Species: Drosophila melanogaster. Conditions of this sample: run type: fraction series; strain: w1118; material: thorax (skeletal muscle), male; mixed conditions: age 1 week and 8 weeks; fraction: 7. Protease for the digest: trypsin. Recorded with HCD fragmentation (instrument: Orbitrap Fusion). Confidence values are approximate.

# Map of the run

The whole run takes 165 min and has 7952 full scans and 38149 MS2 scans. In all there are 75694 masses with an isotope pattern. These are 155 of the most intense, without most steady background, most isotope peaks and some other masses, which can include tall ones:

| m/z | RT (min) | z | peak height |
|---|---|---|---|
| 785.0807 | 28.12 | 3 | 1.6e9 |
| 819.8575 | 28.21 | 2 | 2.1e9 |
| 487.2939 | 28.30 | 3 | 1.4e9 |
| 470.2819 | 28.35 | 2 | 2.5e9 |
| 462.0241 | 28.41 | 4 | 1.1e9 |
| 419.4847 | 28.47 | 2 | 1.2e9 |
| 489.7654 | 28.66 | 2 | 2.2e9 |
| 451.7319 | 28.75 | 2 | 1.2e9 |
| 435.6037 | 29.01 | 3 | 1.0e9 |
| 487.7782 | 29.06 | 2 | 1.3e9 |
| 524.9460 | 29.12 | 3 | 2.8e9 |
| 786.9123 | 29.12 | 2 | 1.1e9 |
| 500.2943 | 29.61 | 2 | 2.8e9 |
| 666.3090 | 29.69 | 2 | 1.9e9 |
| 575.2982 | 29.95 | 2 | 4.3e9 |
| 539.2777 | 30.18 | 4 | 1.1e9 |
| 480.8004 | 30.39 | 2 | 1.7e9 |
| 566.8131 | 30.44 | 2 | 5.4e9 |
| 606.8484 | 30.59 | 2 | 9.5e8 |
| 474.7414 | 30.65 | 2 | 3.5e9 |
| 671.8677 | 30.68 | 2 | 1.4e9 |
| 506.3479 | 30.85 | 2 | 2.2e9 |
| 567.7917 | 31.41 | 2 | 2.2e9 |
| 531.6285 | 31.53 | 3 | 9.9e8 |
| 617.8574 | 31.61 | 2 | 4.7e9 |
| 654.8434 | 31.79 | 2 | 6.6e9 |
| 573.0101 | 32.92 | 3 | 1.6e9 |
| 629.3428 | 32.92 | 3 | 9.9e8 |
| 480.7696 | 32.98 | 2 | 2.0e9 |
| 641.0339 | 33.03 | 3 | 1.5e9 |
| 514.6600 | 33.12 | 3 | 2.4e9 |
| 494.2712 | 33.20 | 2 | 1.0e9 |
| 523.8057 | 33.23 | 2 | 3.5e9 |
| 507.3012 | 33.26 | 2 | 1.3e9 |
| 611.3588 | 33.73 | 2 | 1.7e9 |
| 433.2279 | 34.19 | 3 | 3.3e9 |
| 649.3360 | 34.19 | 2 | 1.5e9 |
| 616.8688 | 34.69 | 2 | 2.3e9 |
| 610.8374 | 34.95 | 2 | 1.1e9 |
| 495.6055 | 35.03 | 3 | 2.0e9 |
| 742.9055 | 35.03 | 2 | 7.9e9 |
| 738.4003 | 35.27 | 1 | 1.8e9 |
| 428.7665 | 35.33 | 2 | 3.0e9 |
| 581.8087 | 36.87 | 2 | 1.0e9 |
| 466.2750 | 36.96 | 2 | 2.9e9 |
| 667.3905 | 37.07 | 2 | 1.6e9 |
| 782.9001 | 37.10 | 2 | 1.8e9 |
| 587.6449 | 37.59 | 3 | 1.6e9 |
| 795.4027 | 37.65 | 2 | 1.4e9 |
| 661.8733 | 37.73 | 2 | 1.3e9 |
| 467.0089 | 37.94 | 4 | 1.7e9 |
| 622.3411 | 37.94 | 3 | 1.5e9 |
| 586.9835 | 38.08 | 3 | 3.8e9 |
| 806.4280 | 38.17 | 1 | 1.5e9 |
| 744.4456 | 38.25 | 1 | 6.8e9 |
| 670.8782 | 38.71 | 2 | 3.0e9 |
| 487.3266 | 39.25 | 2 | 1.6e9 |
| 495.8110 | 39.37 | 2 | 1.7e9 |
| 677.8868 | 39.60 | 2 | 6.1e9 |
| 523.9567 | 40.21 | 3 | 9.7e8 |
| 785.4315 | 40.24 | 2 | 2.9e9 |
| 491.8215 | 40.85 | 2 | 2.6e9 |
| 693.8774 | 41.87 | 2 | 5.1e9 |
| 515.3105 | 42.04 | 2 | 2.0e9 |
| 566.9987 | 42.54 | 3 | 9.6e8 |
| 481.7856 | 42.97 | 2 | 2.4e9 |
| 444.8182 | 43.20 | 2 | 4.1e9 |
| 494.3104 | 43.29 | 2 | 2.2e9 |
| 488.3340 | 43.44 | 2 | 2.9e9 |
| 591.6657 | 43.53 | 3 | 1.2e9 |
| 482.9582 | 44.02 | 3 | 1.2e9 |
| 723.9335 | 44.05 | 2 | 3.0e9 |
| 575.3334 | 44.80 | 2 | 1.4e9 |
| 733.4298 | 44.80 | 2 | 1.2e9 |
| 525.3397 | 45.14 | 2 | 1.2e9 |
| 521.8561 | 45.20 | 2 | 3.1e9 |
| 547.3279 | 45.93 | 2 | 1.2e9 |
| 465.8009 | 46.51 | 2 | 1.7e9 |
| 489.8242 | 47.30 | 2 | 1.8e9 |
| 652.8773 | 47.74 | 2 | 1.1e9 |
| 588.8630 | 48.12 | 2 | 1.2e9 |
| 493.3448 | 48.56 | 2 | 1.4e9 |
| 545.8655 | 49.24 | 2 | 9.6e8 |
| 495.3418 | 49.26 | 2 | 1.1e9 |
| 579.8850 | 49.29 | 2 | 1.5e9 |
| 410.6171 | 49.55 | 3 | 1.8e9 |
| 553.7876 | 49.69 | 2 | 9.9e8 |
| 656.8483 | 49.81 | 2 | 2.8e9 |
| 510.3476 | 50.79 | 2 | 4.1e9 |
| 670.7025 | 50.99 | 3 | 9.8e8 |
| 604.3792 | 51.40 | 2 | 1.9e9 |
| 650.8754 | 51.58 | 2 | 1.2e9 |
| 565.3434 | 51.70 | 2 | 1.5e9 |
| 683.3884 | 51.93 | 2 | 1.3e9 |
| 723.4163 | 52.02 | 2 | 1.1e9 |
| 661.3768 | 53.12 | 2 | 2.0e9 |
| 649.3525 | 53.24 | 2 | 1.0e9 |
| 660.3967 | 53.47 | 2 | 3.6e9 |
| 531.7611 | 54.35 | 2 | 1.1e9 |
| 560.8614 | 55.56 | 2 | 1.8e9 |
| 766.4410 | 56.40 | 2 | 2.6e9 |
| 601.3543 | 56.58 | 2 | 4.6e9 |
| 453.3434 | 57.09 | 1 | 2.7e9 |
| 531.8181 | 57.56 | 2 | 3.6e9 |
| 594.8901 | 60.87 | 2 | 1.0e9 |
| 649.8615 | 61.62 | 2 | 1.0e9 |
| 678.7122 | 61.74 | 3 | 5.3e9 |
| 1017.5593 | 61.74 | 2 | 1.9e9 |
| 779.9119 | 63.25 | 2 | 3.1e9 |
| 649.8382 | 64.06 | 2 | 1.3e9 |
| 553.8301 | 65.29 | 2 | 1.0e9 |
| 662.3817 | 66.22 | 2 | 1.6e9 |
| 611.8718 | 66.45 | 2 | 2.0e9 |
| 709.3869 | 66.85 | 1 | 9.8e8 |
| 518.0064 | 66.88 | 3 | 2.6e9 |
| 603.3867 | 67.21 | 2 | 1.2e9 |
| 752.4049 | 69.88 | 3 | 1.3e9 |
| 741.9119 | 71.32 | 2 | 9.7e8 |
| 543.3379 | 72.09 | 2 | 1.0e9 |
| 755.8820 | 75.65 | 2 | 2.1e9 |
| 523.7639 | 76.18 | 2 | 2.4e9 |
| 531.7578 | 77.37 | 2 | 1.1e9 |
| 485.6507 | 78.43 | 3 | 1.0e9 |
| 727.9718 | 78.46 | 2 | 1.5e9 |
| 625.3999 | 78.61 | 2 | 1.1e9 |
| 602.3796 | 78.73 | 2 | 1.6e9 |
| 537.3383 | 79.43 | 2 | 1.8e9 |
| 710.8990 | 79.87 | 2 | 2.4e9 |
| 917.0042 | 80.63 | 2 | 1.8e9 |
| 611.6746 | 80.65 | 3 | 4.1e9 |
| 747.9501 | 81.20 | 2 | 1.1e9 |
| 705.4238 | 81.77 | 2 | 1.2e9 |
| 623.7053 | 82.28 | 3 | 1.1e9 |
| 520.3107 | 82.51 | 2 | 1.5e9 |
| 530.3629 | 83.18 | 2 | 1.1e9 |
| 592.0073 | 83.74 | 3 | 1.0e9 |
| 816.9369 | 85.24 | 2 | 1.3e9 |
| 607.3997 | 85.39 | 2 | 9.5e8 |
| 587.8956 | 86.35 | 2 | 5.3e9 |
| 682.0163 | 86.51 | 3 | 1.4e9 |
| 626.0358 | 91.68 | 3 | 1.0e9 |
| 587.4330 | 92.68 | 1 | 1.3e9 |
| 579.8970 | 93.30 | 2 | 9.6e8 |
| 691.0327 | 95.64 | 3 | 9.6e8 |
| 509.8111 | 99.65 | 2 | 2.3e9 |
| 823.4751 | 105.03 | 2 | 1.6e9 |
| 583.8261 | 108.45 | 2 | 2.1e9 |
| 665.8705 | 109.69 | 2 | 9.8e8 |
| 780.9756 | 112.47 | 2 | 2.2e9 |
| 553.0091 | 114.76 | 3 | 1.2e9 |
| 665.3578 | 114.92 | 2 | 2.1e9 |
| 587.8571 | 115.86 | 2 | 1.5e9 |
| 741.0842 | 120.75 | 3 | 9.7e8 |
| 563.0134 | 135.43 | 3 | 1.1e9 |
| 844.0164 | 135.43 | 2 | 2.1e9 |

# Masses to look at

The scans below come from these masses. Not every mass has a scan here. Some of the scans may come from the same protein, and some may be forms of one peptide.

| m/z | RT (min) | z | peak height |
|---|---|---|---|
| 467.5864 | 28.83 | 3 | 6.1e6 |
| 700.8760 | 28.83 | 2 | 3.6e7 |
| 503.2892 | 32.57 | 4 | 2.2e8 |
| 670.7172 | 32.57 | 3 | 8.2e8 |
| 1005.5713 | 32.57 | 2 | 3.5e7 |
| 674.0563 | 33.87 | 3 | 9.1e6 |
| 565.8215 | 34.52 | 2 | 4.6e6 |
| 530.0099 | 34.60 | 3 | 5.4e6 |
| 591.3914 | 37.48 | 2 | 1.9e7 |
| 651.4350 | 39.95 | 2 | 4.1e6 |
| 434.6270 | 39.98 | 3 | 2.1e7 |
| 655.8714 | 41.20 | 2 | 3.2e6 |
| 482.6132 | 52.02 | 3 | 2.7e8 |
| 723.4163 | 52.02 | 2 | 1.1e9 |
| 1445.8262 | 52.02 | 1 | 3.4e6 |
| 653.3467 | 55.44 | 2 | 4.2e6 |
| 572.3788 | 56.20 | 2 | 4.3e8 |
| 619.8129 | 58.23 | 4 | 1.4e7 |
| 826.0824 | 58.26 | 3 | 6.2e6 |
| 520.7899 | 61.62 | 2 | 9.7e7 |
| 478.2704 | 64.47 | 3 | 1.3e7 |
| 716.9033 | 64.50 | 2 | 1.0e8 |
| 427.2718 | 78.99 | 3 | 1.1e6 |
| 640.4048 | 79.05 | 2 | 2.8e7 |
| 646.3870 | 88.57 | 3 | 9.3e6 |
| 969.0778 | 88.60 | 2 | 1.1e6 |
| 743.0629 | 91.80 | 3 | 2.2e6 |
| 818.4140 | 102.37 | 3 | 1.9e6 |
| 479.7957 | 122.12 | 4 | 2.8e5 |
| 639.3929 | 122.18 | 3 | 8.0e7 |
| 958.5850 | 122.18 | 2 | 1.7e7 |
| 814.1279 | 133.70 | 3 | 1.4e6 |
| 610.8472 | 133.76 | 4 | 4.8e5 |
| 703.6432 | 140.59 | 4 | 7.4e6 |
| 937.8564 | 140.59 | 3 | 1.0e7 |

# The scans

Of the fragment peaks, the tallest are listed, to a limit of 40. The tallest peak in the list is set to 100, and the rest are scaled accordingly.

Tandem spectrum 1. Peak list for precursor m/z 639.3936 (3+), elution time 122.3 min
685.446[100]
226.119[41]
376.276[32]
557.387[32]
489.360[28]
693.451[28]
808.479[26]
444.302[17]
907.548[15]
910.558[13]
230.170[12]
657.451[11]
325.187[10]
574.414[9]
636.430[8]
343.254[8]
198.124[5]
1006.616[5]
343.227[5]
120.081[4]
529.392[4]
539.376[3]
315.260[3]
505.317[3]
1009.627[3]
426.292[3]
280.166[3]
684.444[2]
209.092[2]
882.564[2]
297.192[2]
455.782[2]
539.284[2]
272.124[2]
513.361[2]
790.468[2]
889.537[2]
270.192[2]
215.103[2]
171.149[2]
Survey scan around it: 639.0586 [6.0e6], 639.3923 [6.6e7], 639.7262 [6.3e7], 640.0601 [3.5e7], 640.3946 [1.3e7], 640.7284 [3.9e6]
Call: (tmt)-ITLQPQVVDGFLK(tmt)
Probability correct: 99%
Protein: LD37516p (Dmel\CG11771, Q9VC06)
Peaks accounted for:
376.276,y1
489.360,y2
636.430,y3
693.451,y4
808.479,y5
907.548,y6
1006.616,y7
343.254,b1
444.302,b2
557.387,b3
685.446,b4
910.558,b6
1009.627,b7
790.468,y5-H2O
889.537,y6-H2O
426.292,b2-H2O
539.376,b3-H2O
315.260,a1
529.392,a3
657.451,a4
882.564,a6
198.124,internal-QP-CO
215.103,internal-VD
226.119,internal-QP
272.124,internal-VDG
325.187,internal-PQV
539.284,internal-PQVVD
120.081,imm. F
230.170,whole tag

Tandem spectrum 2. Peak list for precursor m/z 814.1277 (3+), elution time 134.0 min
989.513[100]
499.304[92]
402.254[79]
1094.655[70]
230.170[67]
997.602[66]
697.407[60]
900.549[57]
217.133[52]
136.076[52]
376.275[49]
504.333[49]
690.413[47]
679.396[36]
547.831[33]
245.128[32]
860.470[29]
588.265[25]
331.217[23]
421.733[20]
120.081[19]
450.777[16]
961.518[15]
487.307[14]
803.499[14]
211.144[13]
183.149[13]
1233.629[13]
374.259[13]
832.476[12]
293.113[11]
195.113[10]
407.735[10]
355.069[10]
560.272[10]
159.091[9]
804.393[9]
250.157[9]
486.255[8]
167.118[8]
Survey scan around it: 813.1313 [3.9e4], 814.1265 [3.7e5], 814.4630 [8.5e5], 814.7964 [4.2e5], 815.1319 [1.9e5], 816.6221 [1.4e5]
Call: (tmt)-TAPPTYEPFLPPPLWQK(tmt)
Probability correct: 99%
Protein: RH40246p (Dmel\CG5612, Q8SXF2)
Peaks accounted for:
376.275,y1
504.333,y2
690.413,y3
803.499,y4
900.549,y5
450.777,y5++
997.602,y6
1094.655,y7
547.831,y7++
331.217,b1
402.254,b2
499.304,b3
697.407,b5
860.470,b6
989.513,b7
1233.629,b9
487.307,y2-NH3
679.396,b5-H2O
374.259,a2
832.476,a6
961.518,a7
167.118,internal-PP-CO
183.149,internal-LP-CO
195.113,internal-PP
211.144,internal-LP
217.133,internal-PF-CO
245.128,internal-PF
293.113,internal-YE
588.265,internal-PPTYE
120.081,imm. F
136.076,imm. Y
159.091,imm. W
230.170,whole tag

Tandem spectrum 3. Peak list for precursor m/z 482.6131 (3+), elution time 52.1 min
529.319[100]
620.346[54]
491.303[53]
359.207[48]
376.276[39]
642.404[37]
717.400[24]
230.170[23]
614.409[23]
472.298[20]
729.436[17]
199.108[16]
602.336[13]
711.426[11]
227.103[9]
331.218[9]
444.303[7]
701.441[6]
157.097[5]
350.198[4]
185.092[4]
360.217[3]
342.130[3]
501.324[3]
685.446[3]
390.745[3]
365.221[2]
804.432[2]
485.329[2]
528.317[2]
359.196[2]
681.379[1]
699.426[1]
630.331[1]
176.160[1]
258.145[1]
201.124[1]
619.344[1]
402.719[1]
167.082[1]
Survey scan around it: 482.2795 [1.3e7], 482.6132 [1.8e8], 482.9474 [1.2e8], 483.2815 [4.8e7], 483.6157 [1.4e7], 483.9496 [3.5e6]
Call: (tmt)-EIGISPEDK(tmt)
Probability correct: 99%
Protein: Proline dehydrogenase 1, mitochondrial (slgA, Q04499)
Peaks accounted for:
376.276,y1
491.303,y2
620.346,y3
717.400,y4
804.432,y5
402.719,y5++
472.298,b2
529.319,b3
642.404,b4
729.436,b5
602.336,y3-H2O
350.198,y4-H2O++
711.426,b5-H2O
331.218,a1
444.303,a2
501.324,a3
614.409,a4
701.441,a5
157.097,internal-SP-CO
167.082,internal-SP-H2O
185.092,internal-SP
199.108,internal-PE-CO
201.124,internal-IS
227.103,internal-PE
258.145,internal-GIS
342.130,internal-PED
230.170,whole tag

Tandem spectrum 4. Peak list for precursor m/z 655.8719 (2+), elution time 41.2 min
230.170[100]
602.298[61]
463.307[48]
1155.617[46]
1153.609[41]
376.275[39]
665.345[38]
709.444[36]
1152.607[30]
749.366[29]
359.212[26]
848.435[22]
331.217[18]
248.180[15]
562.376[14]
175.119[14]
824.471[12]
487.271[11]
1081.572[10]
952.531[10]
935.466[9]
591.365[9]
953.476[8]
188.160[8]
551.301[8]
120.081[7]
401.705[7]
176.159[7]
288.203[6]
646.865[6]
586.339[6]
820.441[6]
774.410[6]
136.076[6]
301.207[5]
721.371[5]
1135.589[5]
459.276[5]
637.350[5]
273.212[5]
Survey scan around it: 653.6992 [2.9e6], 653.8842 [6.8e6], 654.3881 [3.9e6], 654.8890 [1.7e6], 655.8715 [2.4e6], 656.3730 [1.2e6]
Call: (tmt)-EQDFVSK(tmt)
Probability correct: 99%
Protein: P120 catenin (p120ctn, Q7PLI0)
Peaks accounted for:
376.275,y1
463.307,y2
562.376,y3
709.444,y4
824.471,y5
952.531,y6
359.212,b1
487.271,b2
602.298,b3
749.366,b4
848.435,b5
935.466,b6
331.217,a1
459.276,a2
721.371,a4
820.441,a5
646.865,parent-H2O++
120.081,imm. F
230.170,whole tag

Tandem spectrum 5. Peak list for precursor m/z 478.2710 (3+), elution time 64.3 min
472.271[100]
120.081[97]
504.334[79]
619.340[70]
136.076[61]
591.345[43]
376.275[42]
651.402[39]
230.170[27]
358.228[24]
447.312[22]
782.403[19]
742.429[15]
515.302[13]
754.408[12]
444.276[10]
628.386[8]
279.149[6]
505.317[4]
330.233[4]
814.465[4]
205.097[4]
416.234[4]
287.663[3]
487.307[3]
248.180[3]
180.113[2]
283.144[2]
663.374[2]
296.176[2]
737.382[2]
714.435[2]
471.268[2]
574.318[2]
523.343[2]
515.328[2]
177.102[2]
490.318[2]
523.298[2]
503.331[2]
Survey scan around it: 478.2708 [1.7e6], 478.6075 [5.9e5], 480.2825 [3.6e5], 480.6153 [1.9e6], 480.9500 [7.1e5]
Call: (tmt)-QNFYFGAK(tmt)
Probability correct: 99%
Protein: Proline dehydrogenase 1, mitochondrial (slgA, Q04499)
Peaks accounted for:
376.275,y1
447.312,y2
504.334,y3
651.402,y4
814.465,y5
358.228,b1
472.271,b2
619.340,b3
782.403,b4
487.307,y3-NH3
330.233,a1
444.276,a2
591.345,a3
754.408,a4
177.102,internal-FG-CO
205.097,internal-FG
120.081,imm. F
136.076,imm. Y
230.170,whole tag

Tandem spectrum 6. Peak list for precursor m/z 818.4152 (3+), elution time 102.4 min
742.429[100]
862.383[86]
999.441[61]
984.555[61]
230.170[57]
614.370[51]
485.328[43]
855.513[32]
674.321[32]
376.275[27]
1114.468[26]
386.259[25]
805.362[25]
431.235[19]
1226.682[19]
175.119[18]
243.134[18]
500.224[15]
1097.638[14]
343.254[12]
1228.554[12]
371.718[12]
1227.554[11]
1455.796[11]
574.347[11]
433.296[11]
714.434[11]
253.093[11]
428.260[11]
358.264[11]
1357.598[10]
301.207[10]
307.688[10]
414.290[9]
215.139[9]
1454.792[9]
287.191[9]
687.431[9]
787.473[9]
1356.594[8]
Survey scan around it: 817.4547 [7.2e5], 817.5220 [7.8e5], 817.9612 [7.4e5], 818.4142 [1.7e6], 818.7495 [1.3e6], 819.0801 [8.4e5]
Call: (tmt)-GVVEQLELEIDHGMGGEQGAR
Probability correct: 99%
Protein: Nuclear pore complex protein Nup107 (Nup107, Q9V466)
Peaks accounted for:
175.119,y1
431.235,y4
674.321,y7
805.362,y8
862.383,y9
999.441,y10
500.224,y10++
1114.468,y11
1227.554,y12
1356.594,y13
287.191,b1
386.259,b2
485.328,b3
614.370,b4
742.429,b5
855.513,b6
984.555,b7
1097.638,b8
1226.682,b9
1454.792,b11
358.264,a2
714.434,a5
215.139,internal-LE-CO
243.134,internal-LE
253.093,internal-DH
230.170,whole tag
1228.554,y12 isotope
1357.598,y13 isotope
1455.796,b11 isotope

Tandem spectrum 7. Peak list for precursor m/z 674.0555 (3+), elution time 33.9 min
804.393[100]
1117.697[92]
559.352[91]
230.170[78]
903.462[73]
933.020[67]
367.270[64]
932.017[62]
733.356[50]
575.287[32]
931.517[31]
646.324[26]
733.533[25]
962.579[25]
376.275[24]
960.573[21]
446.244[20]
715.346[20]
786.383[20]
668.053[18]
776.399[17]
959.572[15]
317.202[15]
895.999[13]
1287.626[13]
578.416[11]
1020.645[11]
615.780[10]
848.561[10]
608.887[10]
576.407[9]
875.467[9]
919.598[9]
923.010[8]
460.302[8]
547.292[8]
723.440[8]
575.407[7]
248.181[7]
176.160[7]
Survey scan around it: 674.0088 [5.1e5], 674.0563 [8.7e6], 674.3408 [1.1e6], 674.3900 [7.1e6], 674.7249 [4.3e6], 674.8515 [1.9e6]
Call: (tmt)-SEEASAVPTADK(tmt)K(tmt)
Probability correct: 99%
Protein: Uncharacterized protein, isoform B (Spar, M9PDX2)
Peaks accounted for:
376.275,y1
733.533,y2
367.270,y2++
848.561,y3
919.598,y4
460.302,y4++
1020.645,y5
1117.697,y6
559.352,y6++
608.887,y7++
723.440,y10++
317.202,b1
446.244,b2
575.287,b3
646.324,b4
733.356,b5
804.393,b6
903.462,b7
1287.626,b11
715.346,b5-H2O
786.383,b6-H2O
547.292,a3
776.399,a6
875.467,a7
668.053,parent-H2O+++
230.170,whole tag

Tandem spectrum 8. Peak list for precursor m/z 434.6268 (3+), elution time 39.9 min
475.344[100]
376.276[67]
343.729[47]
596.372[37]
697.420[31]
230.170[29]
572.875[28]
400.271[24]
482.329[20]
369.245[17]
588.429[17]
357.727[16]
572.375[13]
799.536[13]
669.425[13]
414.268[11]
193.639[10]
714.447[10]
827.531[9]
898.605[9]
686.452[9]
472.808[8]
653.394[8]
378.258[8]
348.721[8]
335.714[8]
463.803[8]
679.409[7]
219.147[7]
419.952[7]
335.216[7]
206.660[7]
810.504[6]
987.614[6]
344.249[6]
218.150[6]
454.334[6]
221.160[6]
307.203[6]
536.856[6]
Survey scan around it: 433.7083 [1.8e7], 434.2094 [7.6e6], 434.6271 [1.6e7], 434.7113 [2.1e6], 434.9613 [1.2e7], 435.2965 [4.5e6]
Call: (tmt)-RLNTIVK(tmt)
Probability correct: 99%
Protein: Proline dehydrogenase 1, mitochondrial (slgA, Q04499)
Peaks accounted for:
376.276,y1
475.344,y2
588.429,y3
193.639,b1++
307.203,b3++
714.447,b4
357.727,b4++
827.531,b5
414.268,b5++
463.803,b6++
482.329,b2-NH3
596.372,b3-NH3
697.420,b4-NH3
348.721,b4-H2O++
810.504,b5-NH3
686.452,a4
799.536,a5
230.170,whole tag

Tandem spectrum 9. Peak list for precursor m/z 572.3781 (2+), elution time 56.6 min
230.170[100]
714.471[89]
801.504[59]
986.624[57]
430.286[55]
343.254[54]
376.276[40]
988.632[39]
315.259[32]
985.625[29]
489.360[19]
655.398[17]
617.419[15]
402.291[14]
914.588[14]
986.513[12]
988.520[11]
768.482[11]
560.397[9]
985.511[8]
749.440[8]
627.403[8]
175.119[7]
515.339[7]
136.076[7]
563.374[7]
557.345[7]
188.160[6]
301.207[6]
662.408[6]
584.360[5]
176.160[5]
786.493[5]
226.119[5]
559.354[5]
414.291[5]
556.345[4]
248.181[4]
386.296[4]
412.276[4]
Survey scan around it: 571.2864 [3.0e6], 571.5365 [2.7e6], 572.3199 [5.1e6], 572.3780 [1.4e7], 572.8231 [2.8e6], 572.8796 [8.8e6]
Call: (tmt)-LSPGALK(tmt)
Probability correct: 99%
Protein: GEO02631p1 (CG14481, E1JH94)
Peaks accounted for:
376.276,y1
489.360,y2
560.397,y3
617.419,y4
714.471,y5
801.504,y6
343.254,b1
430.286,b2
584.360,b4
655.398,b5
768.482,b6
412.276,b2-H2O
315.259,a1
402.291,a2
627.403,a5
563.374,parent-H2O++
226.119,internal-PGA
230.170,whole tag

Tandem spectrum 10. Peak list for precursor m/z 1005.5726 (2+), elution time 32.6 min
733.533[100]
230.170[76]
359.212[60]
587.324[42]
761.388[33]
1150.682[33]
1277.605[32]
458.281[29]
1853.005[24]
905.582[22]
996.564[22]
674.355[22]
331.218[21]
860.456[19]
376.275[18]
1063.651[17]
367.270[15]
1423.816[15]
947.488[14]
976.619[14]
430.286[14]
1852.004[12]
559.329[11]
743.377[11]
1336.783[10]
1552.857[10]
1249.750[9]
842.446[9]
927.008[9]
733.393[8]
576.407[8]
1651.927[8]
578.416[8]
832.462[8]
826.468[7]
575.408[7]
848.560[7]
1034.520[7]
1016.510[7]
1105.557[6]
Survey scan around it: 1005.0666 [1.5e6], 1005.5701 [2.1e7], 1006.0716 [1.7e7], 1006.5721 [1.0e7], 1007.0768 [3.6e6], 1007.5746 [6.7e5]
Call: (tmt)-EVESSVSSAGDK(tmt)K(tmt)
Probability correct: 99%
Protein: Proline dehydrogenase 1, mitochondrial (slgA, Q04499)
Peaks accounted for:
376.275,y1
733.533,y2
848.560,y3
905.582,y4
976.619,y5
1063.651,y6
1150.682,y7
1249.750,y8
1336.783,y9
1423.816,y10
1552.857,y11
1651.927,y12
826.468,y12++
359.212,b1
458.281,b2
587.324,b3
674.355,b4
761.388,b5
860.456,b6
947.488,b7
1034.520,b8
1105.557,b9
1277.605,b11
743.377,b5-H2O
842.446,b6-H2O
1016.510,b8-H2O
331.218,a1
430.286,a2
559.329,a3
733.393,a5
832.462,a6
996.564,parent-H2O++
230.170,whole tag

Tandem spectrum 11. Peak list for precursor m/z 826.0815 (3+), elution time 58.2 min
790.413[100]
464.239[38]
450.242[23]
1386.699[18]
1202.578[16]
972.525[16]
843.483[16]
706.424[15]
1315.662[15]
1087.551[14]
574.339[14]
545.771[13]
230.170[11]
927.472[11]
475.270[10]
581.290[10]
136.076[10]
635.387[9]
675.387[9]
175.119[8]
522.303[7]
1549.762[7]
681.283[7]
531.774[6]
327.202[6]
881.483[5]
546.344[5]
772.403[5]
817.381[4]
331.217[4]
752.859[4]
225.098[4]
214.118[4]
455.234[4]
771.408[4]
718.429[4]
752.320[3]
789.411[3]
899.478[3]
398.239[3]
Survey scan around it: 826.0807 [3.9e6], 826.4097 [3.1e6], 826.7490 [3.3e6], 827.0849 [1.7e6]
Call: (tmt)-TSGVTDHYALDDEHALYLAR
Probability correct: 99%
Protein: Probable methylcrotonoyl-CoA carboxylase beta chain, mitochondrial (Mccc2, Q9V9A7)
Peaks accounted for:
175.119,y1
522.303,y4
635.387,y5
706.424,y6
843.483,y7
972.525,y8
1087.551,y9
1202.578,y10
1315.662,y11
1386.699,y12
1549.762,y13
331.217,b1
475.270,b3
574.339,b4
675.387,b5
790.413,b6
927.472,b7
464.239,b7++
545.771,b8++
581.290,b9++
752.859,b12++
817.381,b13++
772.403,b6-H2O
455.234,b7-H2O++
546.344,a4
899.478,a7
136.076,imm. Y
230.170,whole tag

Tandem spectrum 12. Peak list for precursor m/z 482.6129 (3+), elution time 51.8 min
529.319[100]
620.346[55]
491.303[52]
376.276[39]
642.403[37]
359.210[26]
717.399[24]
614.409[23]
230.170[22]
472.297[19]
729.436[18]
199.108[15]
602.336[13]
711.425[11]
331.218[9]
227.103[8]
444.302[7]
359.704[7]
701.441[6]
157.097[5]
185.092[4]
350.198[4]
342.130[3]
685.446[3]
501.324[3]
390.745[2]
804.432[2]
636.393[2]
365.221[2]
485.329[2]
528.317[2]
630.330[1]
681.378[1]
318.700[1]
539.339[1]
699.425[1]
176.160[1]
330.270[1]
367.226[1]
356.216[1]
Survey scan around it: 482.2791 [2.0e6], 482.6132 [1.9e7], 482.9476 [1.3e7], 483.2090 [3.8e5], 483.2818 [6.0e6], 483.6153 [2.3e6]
Same precursor as scan 3 and at about the same time. Shared peaks include scan 3's b3, b4, b5, y1, y2, y3, y4 and y5.
Call: (tmt)-EIGISPEDK(tmt)
Probability correct: 99%
Protein: Proline dehydrogenase 1, mitochondrial (slgA, Q04499)
Peaks accounted for:
376.276,y1
491.303,y2
620.346,y3
717.399,y4
804.432,y5
359.210,b1
472.297,b2
529.319,b3
642.403,b4
729.436,b5
602.336,y3-H2O
350.198,y4-H2O++
711.425,b5-H2O
331.218,a1
444.302,a2
501.324,a3
614.409,a4
701.441,a5
157.097,internal-SP-CO
185.092,internal-SP
199.108,internal-PE-CO
227.103,internal-PE
342.130,internal-PED
230.170,whole tag

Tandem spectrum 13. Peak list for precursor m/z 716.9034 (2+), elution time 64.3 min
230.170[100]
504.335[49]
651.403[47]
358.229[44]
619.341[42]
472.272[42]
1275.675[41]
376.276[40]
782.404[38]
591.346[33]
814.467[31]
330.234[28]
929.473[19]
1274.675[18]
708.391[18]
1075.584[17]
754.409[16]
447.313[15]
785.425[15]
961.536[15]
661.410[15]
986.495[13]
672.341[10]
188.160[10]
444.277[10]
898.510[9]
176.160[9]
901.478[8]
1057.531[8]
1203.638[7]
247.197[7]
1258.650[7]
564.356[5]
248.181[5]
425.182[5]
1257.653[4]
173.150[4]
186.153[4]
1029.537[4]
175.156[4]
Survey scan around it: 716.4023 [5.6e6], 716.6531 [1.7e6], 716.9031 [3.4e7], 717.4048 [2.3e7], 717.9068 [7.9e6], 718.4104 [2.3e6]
Same neutral mass as scan 5, at another charge and at about the same time. Recurring here: that scan's b2, b3, b4, y1, y2, y3, y4 and y5.
Call: (tmt)-QNFYFGAK(tmt)
Probability correct: 99%
Protein: Proline dehydrogenase 1, mitochondrial (slgA, Q04499)
Peaks accounted for:
376.276,y1
447.313,y2
504.335,y3
651.403,y4
814.467,y5
961.536,y6
1075.584,y7
358.229,b1
472.272,b2
619.341,b3
782.404,b4
929.473,b5
986.495,b6
1057.531,b7
330.234,a1
444.277,a2
591.346,a3
754.409,a4
901.478,a5
1029.537,a7
708.391,parent-NH3++
425.182,internal-NFY
230.170,whole tag

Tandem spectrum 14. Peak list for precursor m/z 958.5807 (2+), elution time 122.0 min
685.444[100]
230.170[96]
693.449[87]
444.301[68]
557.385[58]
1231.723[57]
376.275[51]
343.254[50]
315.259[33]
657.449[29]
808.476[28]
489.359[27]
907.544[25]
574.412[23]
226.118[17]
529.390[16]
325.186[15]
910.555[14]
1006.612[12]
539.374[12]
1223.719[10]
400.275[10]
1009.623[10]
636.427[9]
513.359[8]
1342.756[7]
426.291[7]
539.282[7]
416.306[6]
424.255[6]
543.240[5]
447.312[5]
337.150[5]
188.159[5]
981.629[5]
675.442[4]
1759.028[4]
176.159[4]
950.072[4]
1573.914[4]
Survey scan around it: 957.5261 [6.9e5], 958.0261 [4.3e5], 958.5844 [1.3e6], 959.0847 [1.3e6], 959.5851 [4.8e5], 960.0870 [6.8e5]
Same neutral mass as scan 1, in a different charge state and at about the same time. Shared peaks include that scan's b7, y1, y2, y3, y4, y5, y6 and y7.
Call: (tmt)-ITLQPQVVDGFLK(tmt)
Probability correct: 99%
Protein: LD37516p (Dmel\CG11771, Q9VC06)
Peaks accounted for:
376.275,y1
489.359,y2
636.427,y3
693.449,y4
808.476,y5
907.544,y6
1006.612,y7
1231.723,y9
1573.914,y12
343.254,b1
444.301,b2
557.385,b3
685.444,b4
910.555,b6
1009.623,b7
1223.719,b9
675.442,y4-H2O
1342.756,y10-NH3
426.291,b2-H2O
539.374,b3-H2O
315.259,a1
416.306,a2
529.390,a3
657.449,a4
981.629,a7
950.072,parent-NH3++
226.118,internal-QP
325.186,internal-PQV
424.255,internal-PQVV
539.282,internal-PQVVD
230.170,whole tag

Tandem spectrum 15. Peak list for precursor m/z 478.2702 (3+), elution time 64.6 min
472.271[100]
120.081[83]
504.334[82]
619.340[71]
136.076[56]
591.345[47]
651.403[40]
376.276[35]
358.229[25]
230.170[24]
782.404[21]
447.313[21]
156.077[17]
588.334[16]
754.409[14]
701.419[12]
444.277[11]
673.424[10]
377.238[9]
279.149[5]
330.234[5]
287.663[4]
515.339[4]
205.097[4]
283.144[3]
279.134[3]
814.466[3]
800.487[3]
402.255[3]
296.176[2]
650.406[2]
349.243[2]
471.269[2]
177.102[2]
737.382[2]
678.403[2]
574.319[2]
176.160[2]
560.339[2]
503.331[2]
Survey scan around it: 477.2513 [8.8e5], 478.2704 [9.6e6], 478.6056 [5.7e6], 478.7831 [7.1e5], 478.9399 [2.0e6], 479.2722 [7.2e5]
Same precursor as scan 5 and at about the same time. Recurring here: scan 5's b2, b3, b4, y1, y2, y3, y4 and y5.
Call: (tmt)-QNFYFGAK(tmt)
Probability correct: 99%
Protein: Proline dehydrogenase 1, mitochondrial (slgA, Q04499)
Peaks accounted for:
376.276,y1
447.313,y2
504.334,y3
651.403,y4
814.466,y5
358.229,b1
472.271,b2
619.340,b3
782.404,b4
330.234,a1
444.277,a2
591.345,a3
754.409,a4
177.102,internal-FG-CO
205.097,internal-FG
120.081,imm. F
136.076,imm. Y
230.170,whole tag

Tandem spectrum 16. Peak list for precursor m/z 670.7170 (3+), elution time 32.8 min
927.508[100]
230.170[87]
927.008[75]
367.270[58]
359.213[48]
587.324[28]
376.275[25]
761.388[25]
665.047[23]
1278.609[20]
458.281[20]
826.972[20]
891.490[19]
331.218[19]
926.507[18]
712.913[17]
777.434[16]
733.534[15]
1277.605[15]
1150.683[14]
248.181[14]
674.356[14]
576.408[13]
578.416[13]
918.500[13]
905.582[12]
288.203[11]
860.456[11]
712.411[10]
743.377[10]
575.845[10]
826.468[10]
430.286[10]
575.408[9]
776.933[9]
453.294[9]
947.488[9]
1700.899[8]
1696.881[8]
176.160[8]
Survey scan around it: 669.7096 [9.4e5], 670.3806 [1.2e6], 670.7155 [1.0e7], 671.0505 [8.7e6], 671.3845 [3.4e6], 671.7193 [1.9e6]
The same neutral mass as scan 10, in a different charge state and at about the same time. Shared peaks include that scan's b6, b7, b11, y1, y2, y4, y7 and y12++.
Call: (tmt)-EVESSVSSAGDK(tmt)K(tmt)
Probability correct: 99%
Protein: Proline dehydrogenase 1, mitochondrial (slgA, Q04499)
Peaks accounted for:
376.275,y1
733.534,y2
367.270,y2++
905.582,y4
453.294,y4++
1150.683,y7
575.845,y7++
712.411,y10++
776.933,y11++
826.468,y12++
359.213,b1
458.281,b2
587.324,b3
674.356,b4
761.388,b5
860.456,b6
947.488,b7
1277.605,b11
743.377,b5-H2O
331.218,a1
430.286,a2
665.047,parent-NH3+++
230.170,whole tag
712.913,y10++ isotope
777.434,y11++ isotope
826.972,y12++ isotope
1278.609,b11 isotope

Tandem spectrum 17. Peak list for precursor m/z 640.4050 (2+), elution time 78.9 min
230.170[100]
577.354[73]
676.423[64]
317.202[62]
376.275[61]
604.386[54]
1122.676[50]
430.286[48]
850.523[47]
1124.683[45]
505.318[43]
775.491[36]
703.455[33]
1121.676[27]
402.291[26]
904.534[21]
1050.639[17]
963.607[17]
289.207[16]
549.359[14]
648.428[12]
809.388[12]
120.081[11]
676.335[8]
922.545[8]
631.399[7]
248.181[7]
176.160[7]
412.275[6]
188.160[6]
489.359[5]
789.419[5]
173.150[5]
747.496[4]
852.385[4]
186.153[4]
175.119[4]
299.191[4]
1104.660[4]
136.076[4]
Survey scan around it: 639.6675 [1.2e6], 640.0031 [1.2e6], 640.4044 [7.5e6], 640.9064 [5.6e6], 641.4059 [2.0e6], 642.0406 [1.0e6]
Call: (tmt)-SIFVVEK(tmt)
Probability correct: 95%
Protein: Uncharacterized protein CG1552 (CG1552, Q9VZ40)
Peaks accounted for:
376.275,y1
505.318,y2
604.386,y3
703.455,y4
850.523,y5
963.607,y6
317.202,b1
430.286,b2
577.354,b3
676.423,b4
775.491,b5
904.534,b6
412.275,b2-H2O
289.207,a1
402.291,a2
549.359,a3
648.428,a4
747.496,a5
631.399,parent-H2O++
120.081,imm. F
230.170,whole tag

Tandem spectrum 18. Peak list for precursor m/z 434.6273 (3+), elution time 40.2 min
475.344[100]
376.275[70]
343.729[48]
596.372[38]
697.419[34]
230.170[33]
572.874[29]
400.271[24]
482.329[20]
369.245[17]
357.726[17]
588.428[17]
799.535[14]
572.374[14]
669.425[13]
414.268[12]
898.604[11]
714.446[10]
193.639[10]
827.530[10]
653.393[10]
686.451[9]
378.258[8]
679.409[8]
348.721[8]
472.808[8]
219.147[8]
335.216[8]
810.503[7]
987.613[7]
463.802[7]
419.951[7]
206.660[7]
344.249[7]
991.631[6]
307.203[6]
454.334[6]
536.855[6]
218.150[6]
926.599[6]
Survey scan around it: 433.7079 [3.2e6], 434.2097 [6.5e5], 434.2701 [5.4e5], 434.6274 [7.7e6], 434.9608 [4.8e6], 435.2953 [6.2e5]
The same precursor as scan 8 and at about the same time. Recurring here: scan 8's b4, b4++, b5, b5++, b6++, y1, y2 and y3.
Call: (tmt)-RLNTIVK(tmt)
Probability correct: 99%
Protein: Proline dehydrogenase 1, mitochondrial (slgA, Q04499)
Peaks accounted for:
376.275,y1
475.344,y2
588.428,y3
193.639,b1++
307.203,b3++
714.446,b4
357.726,b4++
827.530,b5
414.268,b5++
926.599,b6
463.802,b6++
482.329,b2-NH3
596.372,b3-NH3
697.419,b4-NH3
348.721,b4-H2O++
810.503,b5-NH3
686.451,a4
799.535,a5
898.604,a6
230.170,whole tag

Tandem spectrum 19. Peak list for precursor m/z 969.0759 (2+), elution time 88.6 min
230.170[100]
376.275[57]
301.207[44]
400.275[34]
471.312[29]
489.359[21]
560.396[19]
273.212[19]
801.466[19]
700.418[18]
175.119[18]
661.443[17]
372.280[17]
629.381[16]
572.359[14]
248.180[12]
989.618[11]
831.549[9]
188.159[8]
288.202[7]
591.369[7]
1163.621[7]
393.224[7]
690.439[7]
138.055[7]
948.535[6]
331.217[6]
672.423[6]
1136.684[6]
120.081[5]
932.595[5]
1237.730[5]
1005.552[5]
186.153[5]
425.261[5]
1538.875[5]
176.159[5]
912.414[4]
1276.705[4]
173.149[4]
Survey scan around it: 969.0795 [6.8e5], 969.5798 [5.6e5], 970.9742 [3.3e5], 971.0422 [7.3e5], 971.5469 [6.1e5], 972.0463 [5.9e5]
Call: (tmt)-AVATGATFGTGITAIK(tmt)
Probability correct: 99%
Protein: Proline dehydrogenase 1, mitochondrial (slgA, Q04499)
Peaks accounted for:
376.275,y1
489.359,y2
560.396,y3
661.443,y4
831.549,y6
932.595,y7
989.618,y8
1136.684,y9
1237.730,y10
301.207,b1
400.275,b2
471.312,b3
572.359,b4
629.381,b5
700.418,b6
801.466,b7
948.535,b8
1005.552,b9
1163.621,b11
1276.705,b12
273.212,a1
372.280,a2
672.423,a6
120.081,imm. F
230.170,whole tag

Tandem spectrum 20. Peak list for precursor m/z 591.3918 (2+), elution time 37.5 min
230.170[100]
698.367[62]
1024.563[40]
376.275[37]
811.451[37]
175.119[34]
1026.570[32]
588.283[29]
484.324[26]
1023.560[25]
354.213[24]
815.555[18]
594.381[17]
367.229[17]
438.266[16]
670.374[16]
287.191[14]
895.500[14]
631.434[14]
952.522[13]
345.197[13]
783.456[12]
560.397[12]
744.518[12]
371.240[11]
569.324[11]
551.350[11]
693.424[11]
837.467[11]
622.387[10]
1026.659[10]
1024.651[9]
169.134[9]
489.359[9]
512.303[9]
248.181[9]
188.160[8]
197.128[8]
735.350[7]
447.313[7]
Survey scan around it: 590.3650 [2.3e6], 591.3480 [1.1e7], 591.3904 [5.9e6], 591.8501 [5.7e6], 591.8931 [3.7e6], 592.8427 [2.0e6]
Call: (tmt)-HALAAIK(tmt)
Probability correct: 99%
Protein: Nuclear pore complex protein Nup205 (Nup205, Q8IQV9)
Peaks accounted for:
376.275,y1
489.359,y2
560.397,y3
631.434,y4
744.518,y5
815.555,y6
367.229,b1
438.266,b2
551.350,b3
622.387,b4
693.424,b5
230.170,whole tag

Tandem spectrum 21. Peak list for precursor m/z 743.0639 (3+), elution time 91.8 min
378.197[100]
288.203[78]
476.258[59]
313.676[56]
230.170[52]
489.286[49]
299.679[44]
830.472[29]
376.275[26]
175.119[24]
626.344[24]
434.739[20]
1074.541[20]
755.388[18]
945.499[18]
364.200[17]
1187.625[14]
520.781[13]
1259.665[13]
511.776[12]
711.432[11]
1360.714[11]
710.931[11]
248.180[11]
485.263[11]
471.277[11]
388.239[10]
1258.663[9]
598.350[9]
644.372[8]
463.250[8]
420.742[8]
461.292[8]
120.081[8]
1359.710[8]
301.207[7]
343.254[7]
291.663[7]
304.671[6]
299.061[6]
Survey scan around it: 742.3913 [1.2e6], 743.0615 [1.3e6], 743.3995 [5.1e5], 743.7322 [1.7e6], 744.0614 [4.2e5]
Call: (tmt)-ASTHELTALEDSVQLDLR
Probability correct: 99%
Protein: Nuclear pore complex protein Nup205 (Nup205, Q8IQV9)
Peaks accounted for:
175.119,y1
288.203,y2
644.372,y5
830.472,y7
945.499,y8
1074.541,y9
1187.625,y10
1258.663,y11
1359.710,y12
301.207,b1
388.239,b2
489.286,b3
626.344,b4
313.676,b4++
755.388,b5
378.197,b5++
434.739,b6++
485.263,b7++
520.781,b8++
471.277,b3-H2O
304.671,b4-H2O++
476.258,b7-H2O++
511.776,b8-H2O++
461.292,a3
598.350,a4
230.170,whole tag
1259.665,y11 isotope
1360.714,y12 isotope

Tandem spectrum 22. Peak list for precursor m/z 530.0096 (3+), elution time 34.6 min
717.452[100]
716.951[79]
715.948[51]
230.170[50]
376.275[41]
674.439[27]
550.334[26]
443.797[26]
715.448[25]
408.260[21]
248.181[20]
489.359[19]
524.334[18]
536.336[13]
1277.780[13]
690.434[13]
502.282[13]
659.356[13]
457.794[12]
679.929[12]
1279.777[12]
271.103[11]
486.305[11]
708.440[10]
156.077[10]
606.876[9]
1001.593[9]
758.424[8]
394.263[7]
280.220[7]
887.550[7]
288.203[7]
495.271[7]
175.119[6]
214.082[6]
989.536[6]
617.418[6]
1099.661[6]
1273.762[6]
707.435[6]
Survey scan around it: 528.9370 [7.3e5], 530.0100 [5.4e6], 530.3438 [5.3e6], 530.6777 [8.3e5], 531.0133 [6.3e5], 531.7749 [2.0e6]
Call: (tmt)-K(tmt)NGGVGQLK(tmt)
Probability correct: 99%
Protein: Thioredoxin-dependent peroxide reductase, mitochondrial (Prx3, Q9VEJ0)
Peaks accounted for:
376.275,y1
489.359,y2
617.418,y3
674.439,y4
887.550,y7
1001.593,y8
408.260,b4++
457.794,b5++
486.305,b6++
1099.661,b7
550.334,b7++
606.876,b8++
524.334,parent-NH3+++
230.170,whole tag

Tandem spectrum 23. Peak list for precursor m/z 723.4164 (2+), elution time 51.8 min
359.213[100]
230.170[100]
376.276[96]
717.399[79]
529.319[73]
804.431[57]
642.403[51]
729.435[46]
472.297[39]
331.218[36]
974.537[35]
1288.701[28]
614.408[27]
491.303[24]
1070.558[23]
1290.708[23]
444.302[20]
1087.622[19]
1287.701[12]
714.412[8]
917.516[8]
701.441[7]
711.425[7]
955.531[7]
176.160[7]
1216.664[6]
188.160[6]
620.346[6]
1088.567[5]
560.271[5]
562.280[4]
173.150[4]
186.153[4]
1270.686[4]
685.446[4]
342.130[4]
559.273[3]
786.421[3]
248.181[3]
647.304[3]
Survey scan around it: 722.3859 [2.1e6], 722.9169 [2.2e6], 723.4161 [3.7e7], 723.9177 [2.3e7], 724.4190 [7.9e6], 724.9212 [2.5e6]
Same neutral mass as scan 3, in a different charge state and at about the same time. Recurring here: that scan's b3, b4, b5, y1, y2, y3, y4 and y5.
Call: (tmt)-EIGISPEDK(tmt)
Probability correct: 99%
Protein: Proline dehydrogenase 1, mitochondrial (slgA, Q04499)
Peaks accounted for:
376.276,y1
491.303,y2
620.346,y3
717.399,y4
804.431,y5
917.516,y6
974.537,y7
1087.622,y8
359.213,b1
472.297,b2
529.319,b3
642.403,b4
729.435,b5
955.531,b7
1070.558,b8
786.421,y5-H2O
711.425,b5-H2O
331.218,a1
444.302,a2
614.408,a4
701.441,a5
714.412,parent-H2O++
342.130,internal-PED
230.170,whole tag

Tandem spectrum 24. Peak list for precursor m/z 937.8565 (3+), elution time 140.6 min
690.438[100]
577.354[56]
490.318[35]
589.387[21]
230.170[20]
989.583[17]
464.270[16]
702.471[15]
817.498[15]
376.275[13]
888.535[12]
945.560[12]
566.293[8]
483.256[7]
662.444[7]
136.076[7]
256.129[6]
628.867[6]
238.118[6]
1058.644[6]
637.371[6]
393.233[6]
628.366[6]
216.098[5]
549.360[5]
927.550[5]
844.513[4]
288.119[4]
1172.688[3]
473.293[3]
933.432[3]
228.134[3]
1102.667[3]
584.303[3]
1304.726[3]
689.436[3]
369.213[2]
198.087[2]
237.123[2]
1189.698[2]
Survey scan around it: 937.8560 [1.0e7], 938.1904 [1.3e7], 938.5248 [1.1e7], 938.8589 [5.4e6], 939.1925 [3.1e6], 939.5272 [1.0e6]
Call: (tmt)-YALIPGTLNTYADSLTADLVNK(tmt)
Probability correct: 99%
Protein: Glucosidase II subunit alpha (GCS2alpha, Q7KMM4)
Peaks accounted for:
376.275,y1
490.318,y2
589.387,y3
702.471,y4
817.498,y5
888.535,y6
989.583,y7
1102.667,y8
1189.698,y9
1304.726,y10
393.233,b1
464.270,b2
577.354,b3
690.438,b4
844.513,b6
945.560,b7
1058.644,b8
1172.688,b9
473.293,y2-NH3
927.550,b7-H2O
549.360,a3
662.444,a4
198.087,internal-NT-H2O
216.098,internal-NT
228.134,internal-LN
238.118,internal-PGT-H2O
256.129,internal-PGT
288.119,internal-TAD
369.213,internal-IPGT
483.256,internal-PGTLN
584.303,internal-PGTLNT
136.076,imm. Y
230.170,whole tag

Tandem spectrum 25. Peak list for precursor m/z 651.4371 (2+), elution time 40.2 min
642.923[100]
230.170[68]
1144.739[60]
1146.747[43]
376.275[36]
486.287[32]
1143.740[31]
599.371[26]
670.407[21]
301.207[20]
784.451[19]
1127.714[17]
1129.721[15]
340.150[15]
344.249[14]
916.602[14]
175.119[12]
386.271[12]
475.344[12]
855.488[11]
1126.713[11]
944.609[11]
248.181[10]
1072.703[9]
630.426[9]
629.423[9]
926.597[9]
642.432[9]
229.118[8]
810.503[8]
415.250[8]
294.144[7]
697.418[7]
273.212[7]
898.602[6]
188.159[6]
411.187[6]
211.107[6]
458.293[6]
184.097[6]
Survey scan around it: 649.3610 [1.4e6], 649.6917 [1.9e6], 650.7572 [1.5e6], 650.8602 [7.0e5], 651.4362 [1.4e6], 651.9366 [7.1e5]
The same neutral mass as scan 18, in a different charge state and at about the same time. The peaks in common include scan 18's b6, y1 and y2.
Call: (tmt)-RLNTIVK(tmt)
Probability correct: 70%
Lower-ranked matches: (tmt)-RTNLLVK(tmt) (10%)
Protein: Proline dehydrogenase 1, mitochondrial (slgA, Q04499), if the peptide is right
Peaks accounted for, assuming the first:
376.275,y1
475.344,y2
916.602,y6
386.271,b1
926.597,b6
697.418,b4-NH3
810.503,b5-NH3
898.602,a6
642.432,parent-H2O++
642.923,parent-NH3++
230.170,whole tag

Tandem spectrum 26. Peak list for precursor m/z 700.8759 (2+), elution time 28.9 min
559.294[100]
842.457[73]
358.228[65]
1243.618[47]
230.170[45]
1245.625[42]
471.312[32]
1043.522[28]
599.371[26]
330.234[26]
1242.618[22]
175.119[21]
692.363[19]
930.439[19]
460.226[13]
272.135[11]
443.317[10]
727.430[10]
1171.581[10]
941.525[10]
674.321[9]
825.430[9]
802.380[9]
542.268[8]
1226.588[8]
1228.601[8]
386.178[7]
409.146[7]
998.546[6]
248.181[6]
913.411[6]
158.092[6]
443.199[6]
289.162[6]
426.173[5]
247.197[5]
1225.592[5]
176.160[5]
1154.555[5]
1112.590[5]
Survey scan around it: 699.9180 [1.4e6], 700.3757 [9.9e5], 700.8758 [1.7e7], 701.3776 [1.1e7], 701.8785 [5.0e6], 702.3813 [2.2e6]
Call: (tmt)-QIQQDVGNNR
Probability correct: 99%
Protein: Pyridoxal-dependent decarboxylase domain-containing protein 1 (Dmel\CG1486, Q9VRG8)
Peaks accounted for:
175.119,y1
289.162,y2
460.226,y4
559.294,y5
674.321,y6
802.380,y7
930.439,y8
1043.522,y9
358.228,b1
471.312,b2
599.371,b3
727.430,b4
842.457,b5
941.525,b6
998.546,b7
1112.590,b8
158.092,y1-NH3
272.135,y2-NH3
386.178,y3-NH3
443.199,y4-NH3
542.268,y5-NH3
913.411,y8-NH3
825.430,b5-NH3
330.234,a1
443.317,a2
692.363,parent-NH3++
230.170,whole tag

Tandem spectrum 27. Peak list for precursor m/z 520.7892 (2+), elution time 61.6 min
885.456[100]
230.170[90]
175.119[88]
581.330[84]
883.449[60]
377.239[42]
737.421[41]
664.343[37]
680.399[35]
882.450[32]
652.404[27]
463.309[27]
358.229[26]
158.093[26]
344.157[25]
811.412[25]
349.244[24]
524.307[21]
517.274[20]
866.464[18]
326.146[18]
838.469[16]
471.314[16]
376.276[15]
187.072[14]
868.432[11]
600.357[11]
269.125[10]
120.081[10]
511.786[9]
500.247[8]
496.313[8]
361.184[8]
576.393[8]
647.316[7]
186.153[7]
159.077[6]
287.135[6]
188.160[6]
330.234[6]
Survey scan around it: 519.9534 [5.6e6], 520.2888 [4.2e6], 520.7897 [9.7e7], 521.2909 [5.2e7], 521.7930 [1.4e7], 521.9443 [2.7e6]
Call: (tmt)-FFGVGER
Probability correct: 99%
Protein: RH40246p (Dmel\CG5612, Q8SXF2)
Peaks accounted for:
175.119,y1
361.184,y3
517.274,y5
664.343,y6
377.239,b1
524.307,b2
581.330,b3
680.399,b4
737.421,b5
866.464,b6
158.093,y1-NH3
287.135,y2-NH3
344.157,y3-NH3
500.247,y5-NH3
647.316,y6-NH3
349.244,a1
496.313,a2
652.404,a4
838.469,a6
511.786,parent-H2O++
159.077,internal-GE-CO
187.072,internal-GE
120.081,imm. F
230.170,whole tag

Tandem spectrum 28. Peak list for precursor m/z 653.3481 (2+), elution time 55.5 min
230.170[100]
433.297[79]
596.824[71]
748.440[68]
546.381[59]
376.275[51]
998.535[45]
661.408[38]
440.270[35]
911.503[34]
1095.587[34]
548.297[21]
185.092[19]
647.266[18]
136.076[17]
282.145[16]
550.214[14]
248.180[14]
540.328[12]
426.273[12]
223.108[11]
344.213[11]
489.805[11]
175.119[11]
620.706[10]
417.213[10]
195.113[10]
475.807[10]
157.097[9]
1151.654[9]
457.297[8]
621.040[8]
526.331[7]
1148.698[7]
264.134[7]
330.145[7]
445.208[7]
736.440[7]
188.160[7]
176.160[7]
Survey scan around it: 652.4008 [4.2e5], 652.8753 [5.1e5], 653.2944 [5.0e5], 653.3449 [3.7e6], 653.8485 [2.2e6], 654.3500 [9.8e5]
Call: (ac)-APPSYSDLGK(tmt)
Probability correct: 99%
Protein: Voltage-dependent anion-selective channel (porin, Q94920)
Peaks accounted for:
376.275,y1
433.297,y2
546.381,y3
661.408,y4
748.440,y5
911.503,y6
998.535,y7
1095.587,y8
548.297,y8++
596.824,y9++
157.097,internal-PS-CO
185.092,internal-PS
195.113,internal-PP
264.134,internal-PPS-H2O
282.145,internal-PPS
445.208,internal-PPSY
550.214,internal-PSYSD
647.266,internal-PPSYSD
136.076,imm. Y
230.170,whole tag

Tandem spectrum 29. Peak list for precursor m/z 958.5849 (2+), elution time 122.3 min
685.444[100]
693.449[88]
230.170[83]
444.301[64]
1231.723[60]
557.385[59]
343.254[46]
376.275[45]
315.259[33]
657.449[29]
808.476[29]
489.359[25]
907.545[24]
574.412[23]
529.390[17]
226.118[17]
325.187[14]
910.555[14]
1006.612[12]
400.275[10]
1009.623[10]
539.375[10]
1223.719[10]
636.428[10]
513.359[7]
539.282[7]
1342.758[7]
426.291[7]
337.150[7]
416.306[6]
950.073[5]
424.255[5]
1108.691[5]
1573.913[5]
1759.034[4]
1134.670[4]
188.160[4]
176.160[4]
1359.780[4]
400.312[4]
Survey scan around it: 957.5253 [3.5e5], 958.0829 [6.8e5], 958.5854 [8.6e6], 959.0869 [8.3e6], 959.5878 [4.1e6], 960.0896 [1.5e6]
The same neutral mass as scan 1, in a different charge state and at about the same time. Shared peaks include that scan's b7, y1, y2, y3, y4, y5, y6 and y7.
Call: (tmt)-ITLQPQVVDGFLK(tmt)
Probability correct: 99%
Protein: LD37516p (Dmel\CG11771, Q9VC06)
Peaks accounted for:
376.275,y1
489.359,y2
636.428,y3
693.449,y4
808.476,y5
907.545,y6
1006.612,y7
1134.670,y8
1231.723,y9
1359.780,y10
1573.913,y12
343.254,b1
444.301,b2
557.385,b3
685.444,b4
910.555,b6
1009.623,b7
1108.691,b8
1223.719,b9
1342.758,y10-NH3
426.291,b2-H2O
539.375,b3-H2O
315.259,a1
416.306,a2
529.390,a3
657.449,a4
950.073,parent-NH3++
226.118,internal-QP
325.187,internal-PQV
424.255,internal-PQVV
539.282,internal-PQVVD
230.170,whole tag

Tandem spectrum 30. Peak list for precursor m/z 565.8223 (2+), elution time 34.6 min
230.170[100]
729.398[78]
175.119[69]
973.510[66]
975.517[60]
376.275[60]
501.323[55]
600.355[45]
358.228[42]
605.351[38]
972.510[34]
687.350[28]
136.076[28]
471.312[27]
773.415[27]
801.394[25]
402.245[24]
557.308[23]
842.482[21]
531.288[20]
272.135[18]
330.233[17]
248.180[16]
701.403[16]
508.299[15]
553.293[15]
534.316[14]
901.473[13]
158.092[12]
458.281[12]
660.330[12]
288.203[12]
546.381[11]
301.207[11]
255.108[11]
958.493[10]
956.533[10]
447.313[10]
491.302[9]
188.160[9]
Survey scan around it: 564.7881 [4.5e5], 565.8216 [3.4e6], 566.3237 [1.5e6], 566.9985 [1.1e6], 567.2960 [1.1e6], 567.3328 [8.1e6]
Call: (tmt)-QLEELNR
Probability correct: 90%
Protein: Rho GTPase activating protein at 15B, isoform C (RhoGAP15B, Q9VX92)
Peaks accounted for:
175.119,y1
402.245,y3
531.288,y4
660.330,y5
773.415,y6
358.228,b1
471.312,b2
600.355,b3
729.398,b4
842.482,b5
956.533,b6
158.092,y1-NH3
272.135,y2-NH3
330.233,a1
701.403,a4
557.308,parent-NH3++
230.170,whole tag

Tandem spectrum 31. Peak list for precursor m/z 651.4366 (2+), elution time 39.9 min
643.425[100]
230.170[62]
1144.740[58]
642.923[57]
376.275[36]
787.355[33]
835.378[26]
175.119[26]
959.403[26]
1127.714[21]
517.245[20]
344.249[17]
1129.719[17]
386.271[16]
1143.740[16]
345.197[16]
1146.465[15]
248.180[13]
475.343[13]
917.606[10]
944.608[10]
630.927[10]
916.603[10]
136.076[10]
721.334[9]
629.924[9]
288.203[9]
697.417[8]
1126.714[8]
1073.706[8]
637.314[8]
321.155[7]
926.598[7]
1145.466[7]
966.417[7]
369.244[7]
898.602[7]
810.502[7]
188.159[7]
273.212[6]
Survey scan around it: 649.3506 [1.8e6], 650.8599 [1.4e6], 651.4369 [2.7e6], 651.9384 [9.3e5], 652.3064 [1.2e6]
Same neutral mass as scan 18, in a different charge state and at about the same time. The peaks in common include scan 18's b6, y1 and y2.
Call: (tmt)-RLNTIVK(tmt)
Probability correct: 80%
Lower-ranked matches: (tmt)-RTNLLVK(tmt) (10%)
Protein: Proline dehydrogenase 1, mitochondrial (slgA, Q04499), if the peptide is right
Peaks accounted for, assuming the first:
376.275,y1
475.343,y2
916.603,y6
386.271,b1
926.598,b6
697.417,b4-NH3
810.502,b5-NH3
898.602,a6
642.923,parent-NH3++
230.170,whole tag
917.606,y6 isotope
Likely co-fragmented peptide: (tmt)-DGDFGNMYR, 2+, precursor 652.30. Ions: y1 175.119, b3 517.245, b5 721.334, y6 787.355, b6 835.378, y8 959.403, b7 966.417

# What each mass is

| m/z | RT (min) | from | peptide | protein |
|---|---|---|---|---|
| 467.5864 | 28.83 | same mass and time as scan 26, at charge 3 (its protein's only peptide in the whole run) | (tmt)-QIQQDVGNNR | Pyridoxal-dependent decarboxylase domain-containing protein 1 (Q9VRG8) (rests on one peptide) |
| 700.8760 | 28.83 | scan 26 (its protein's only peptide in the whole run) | (tmt)-QIQQDVGNNR | Pyridoxal-dependent decarboxylase domain-containing protein 1 (Q9VRG8) (rests on one peptide) |
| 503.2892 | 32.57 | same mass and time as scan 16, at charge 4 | (tmt)-EVESSVSSAGDK(tmt)K(tmt) | slgA |
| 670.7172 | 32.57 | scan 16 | (tmt)-EVESSVSSAGDK(tmt)K(tmt) | slgA |
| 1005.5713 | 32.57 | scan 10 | (tmt)-EVESSVSSAGDK(tmt)K(tmt) | slgA |
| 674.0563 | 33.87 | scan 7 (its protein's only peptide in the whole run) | (tmt)-SEEASAVPTADK(tmt)K(tmt) | Spar (rests on one peptide) |
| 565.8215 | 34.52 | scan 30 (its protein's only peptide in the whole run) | (tmt)-QLEELNR | RhoGAP15B (rests on one peptide) |
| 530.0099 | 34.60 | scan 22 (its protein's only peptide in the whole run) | (tmt)-K(tmt)NGGVGQLK(tmt) | Prx3 (rests on one peptide) |
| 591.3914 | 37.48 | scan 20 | (tmt)-HALAAIK(tmt) | Nup205 |
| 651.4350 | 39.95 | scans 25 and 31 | (tmt)-RLNTIVK(tmt) (uncertain) | slgA, if the peptide is right |
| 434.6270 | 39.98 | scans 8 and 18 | (tmt)-RLNTIVK(tmt) | slgA |
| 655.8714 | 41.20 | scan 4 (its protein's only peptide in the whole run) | (tmt)-EQDFVSK(tmt) | p120ctn (rests on one peptide) |
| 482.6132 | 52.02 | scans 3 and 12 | (tmt)-EIGISPEDK(tmt) | slgA |
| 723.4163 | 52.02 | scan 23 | (tmt)-EIGISPEDK(tmt) | slgA |
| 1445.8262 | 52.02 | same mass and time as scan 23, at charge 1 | (tmt)-EIGISPEDK(tmt) | slgA |
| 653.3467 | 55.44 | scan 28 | (ac)-APPSYSDLGK(tmt) | porin |
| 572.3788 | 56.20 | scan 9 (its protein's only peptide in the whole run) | (tmt)-LSPGALK(tmt) | GEO02631p1 (E1JH94) (rests on one peptide) |
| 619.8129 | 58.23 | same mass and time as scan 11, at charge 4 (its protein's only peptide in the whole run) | (tmt)-TSGVTDHYALDDEHALYLAR | Mccc2 (rests on one peptide) |
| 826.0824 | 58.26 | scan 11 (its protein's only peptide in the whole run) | (tmt)-TSGVTDHYALDDEHALYLAR | Mccc2 (rests on one peptide) |
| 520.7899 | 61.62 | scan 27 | (tmt)-FFGVGER | RH40246p (Q8SXF2) |
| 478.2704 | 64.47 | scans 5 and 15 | (tmt)-QNFYFGAK(tmt) | slgA |
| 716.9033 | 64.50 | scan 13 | (tmt)-QNFYFGAK(tmt) | slgA |
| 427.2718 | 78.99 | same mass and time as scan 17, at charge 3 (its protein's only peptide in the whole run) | (tmt)-SIFVVEK(tmt) | CG1552 (rests on one peptide) |
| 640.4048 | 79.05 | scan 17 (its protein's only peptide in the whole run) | (tmt)-SIFVVEK(tmt) | CG1552 (rests on one peptide) |
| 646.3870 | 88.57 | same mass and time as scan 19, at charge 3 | (tmt)-AVATGATFGTGITAIK(tmt) | slgA |
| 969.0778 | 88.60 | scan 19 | (tmt)-AVATGATFGTGITAIK(tmt) | slgA |
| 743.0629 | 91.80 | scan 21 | (tmt)-ASTHELTALEDSVQLDLR | Nup205 |
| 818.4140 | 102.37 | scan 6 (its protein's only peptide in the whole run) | (tmt)-GVVEQLELEIDHGMGGEQGAR | Nup107 (rests on one peptide) |
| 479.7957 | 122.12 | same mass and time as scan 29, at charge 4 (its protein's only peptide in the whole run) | (tmt)-ITLQPQVVDGFLK(tmt) | LD37516p (Q9VC06) (rests on one peptide) |
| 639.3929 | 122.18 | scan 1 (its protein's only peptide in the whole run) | (tmt)-ITLQPQVVDGFLK(tmt) | LD37516p (Q9VC06) (rests on one peptide) |
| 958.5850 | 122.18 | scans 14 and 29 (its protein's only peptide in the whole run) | (tmt)-ITLQPQVVDGFLK(tmt) | LD37516p (Q9VC06) (rests on one peptide) |
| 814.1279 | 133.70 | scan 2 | (tmt)-TAPPTYEPFLPPPLWQK(tmt) | RH40246p (Q8SXF2) |
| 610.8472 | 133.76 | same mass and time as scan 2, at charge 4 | (tmt)-TAPPTYEPFLPPPLWQK(tmt) | RH40246p (Q8SXF2) |
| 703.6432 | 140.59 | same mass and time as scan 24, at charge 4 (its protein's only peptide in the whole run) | (tmt)-YALIPGTLNTYADSLTADLVNK(tmt) | GCS2alpha (rests on one peptide) |
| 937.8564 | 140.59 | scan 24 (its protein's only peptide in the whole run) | (tmt)-YALIPGTLNTYADSLTADLVNK(tmt) | GCS2alpha (rests on one peptide) |

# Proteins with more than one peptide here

- Scans 2 and 27: 2 peptides of RH40246p (Dmel\CG5612, Q8SXF2). These scans cover residues 32-38 and 316-332 of its 428 residues.
- Scans 3, 5, 8, 10, 12, 13, 15, 16, 18, 19 and 23: 5 peptides of Proline dehydrogenase 1, mitochondrial (slgA, Q04499). These scans cover residues 222-234, 293-308, 430-436, 501-508 and 587-595 of its 681 residues. Scans 25 and 31 may belong here too.
- Scans 20 and 21: 2 peptides of Nuclear pore complex protein Nup205 (Nup205, Q8IQV9). These scans cover residues 913-919 and 1795-1812 of its 2090 residues.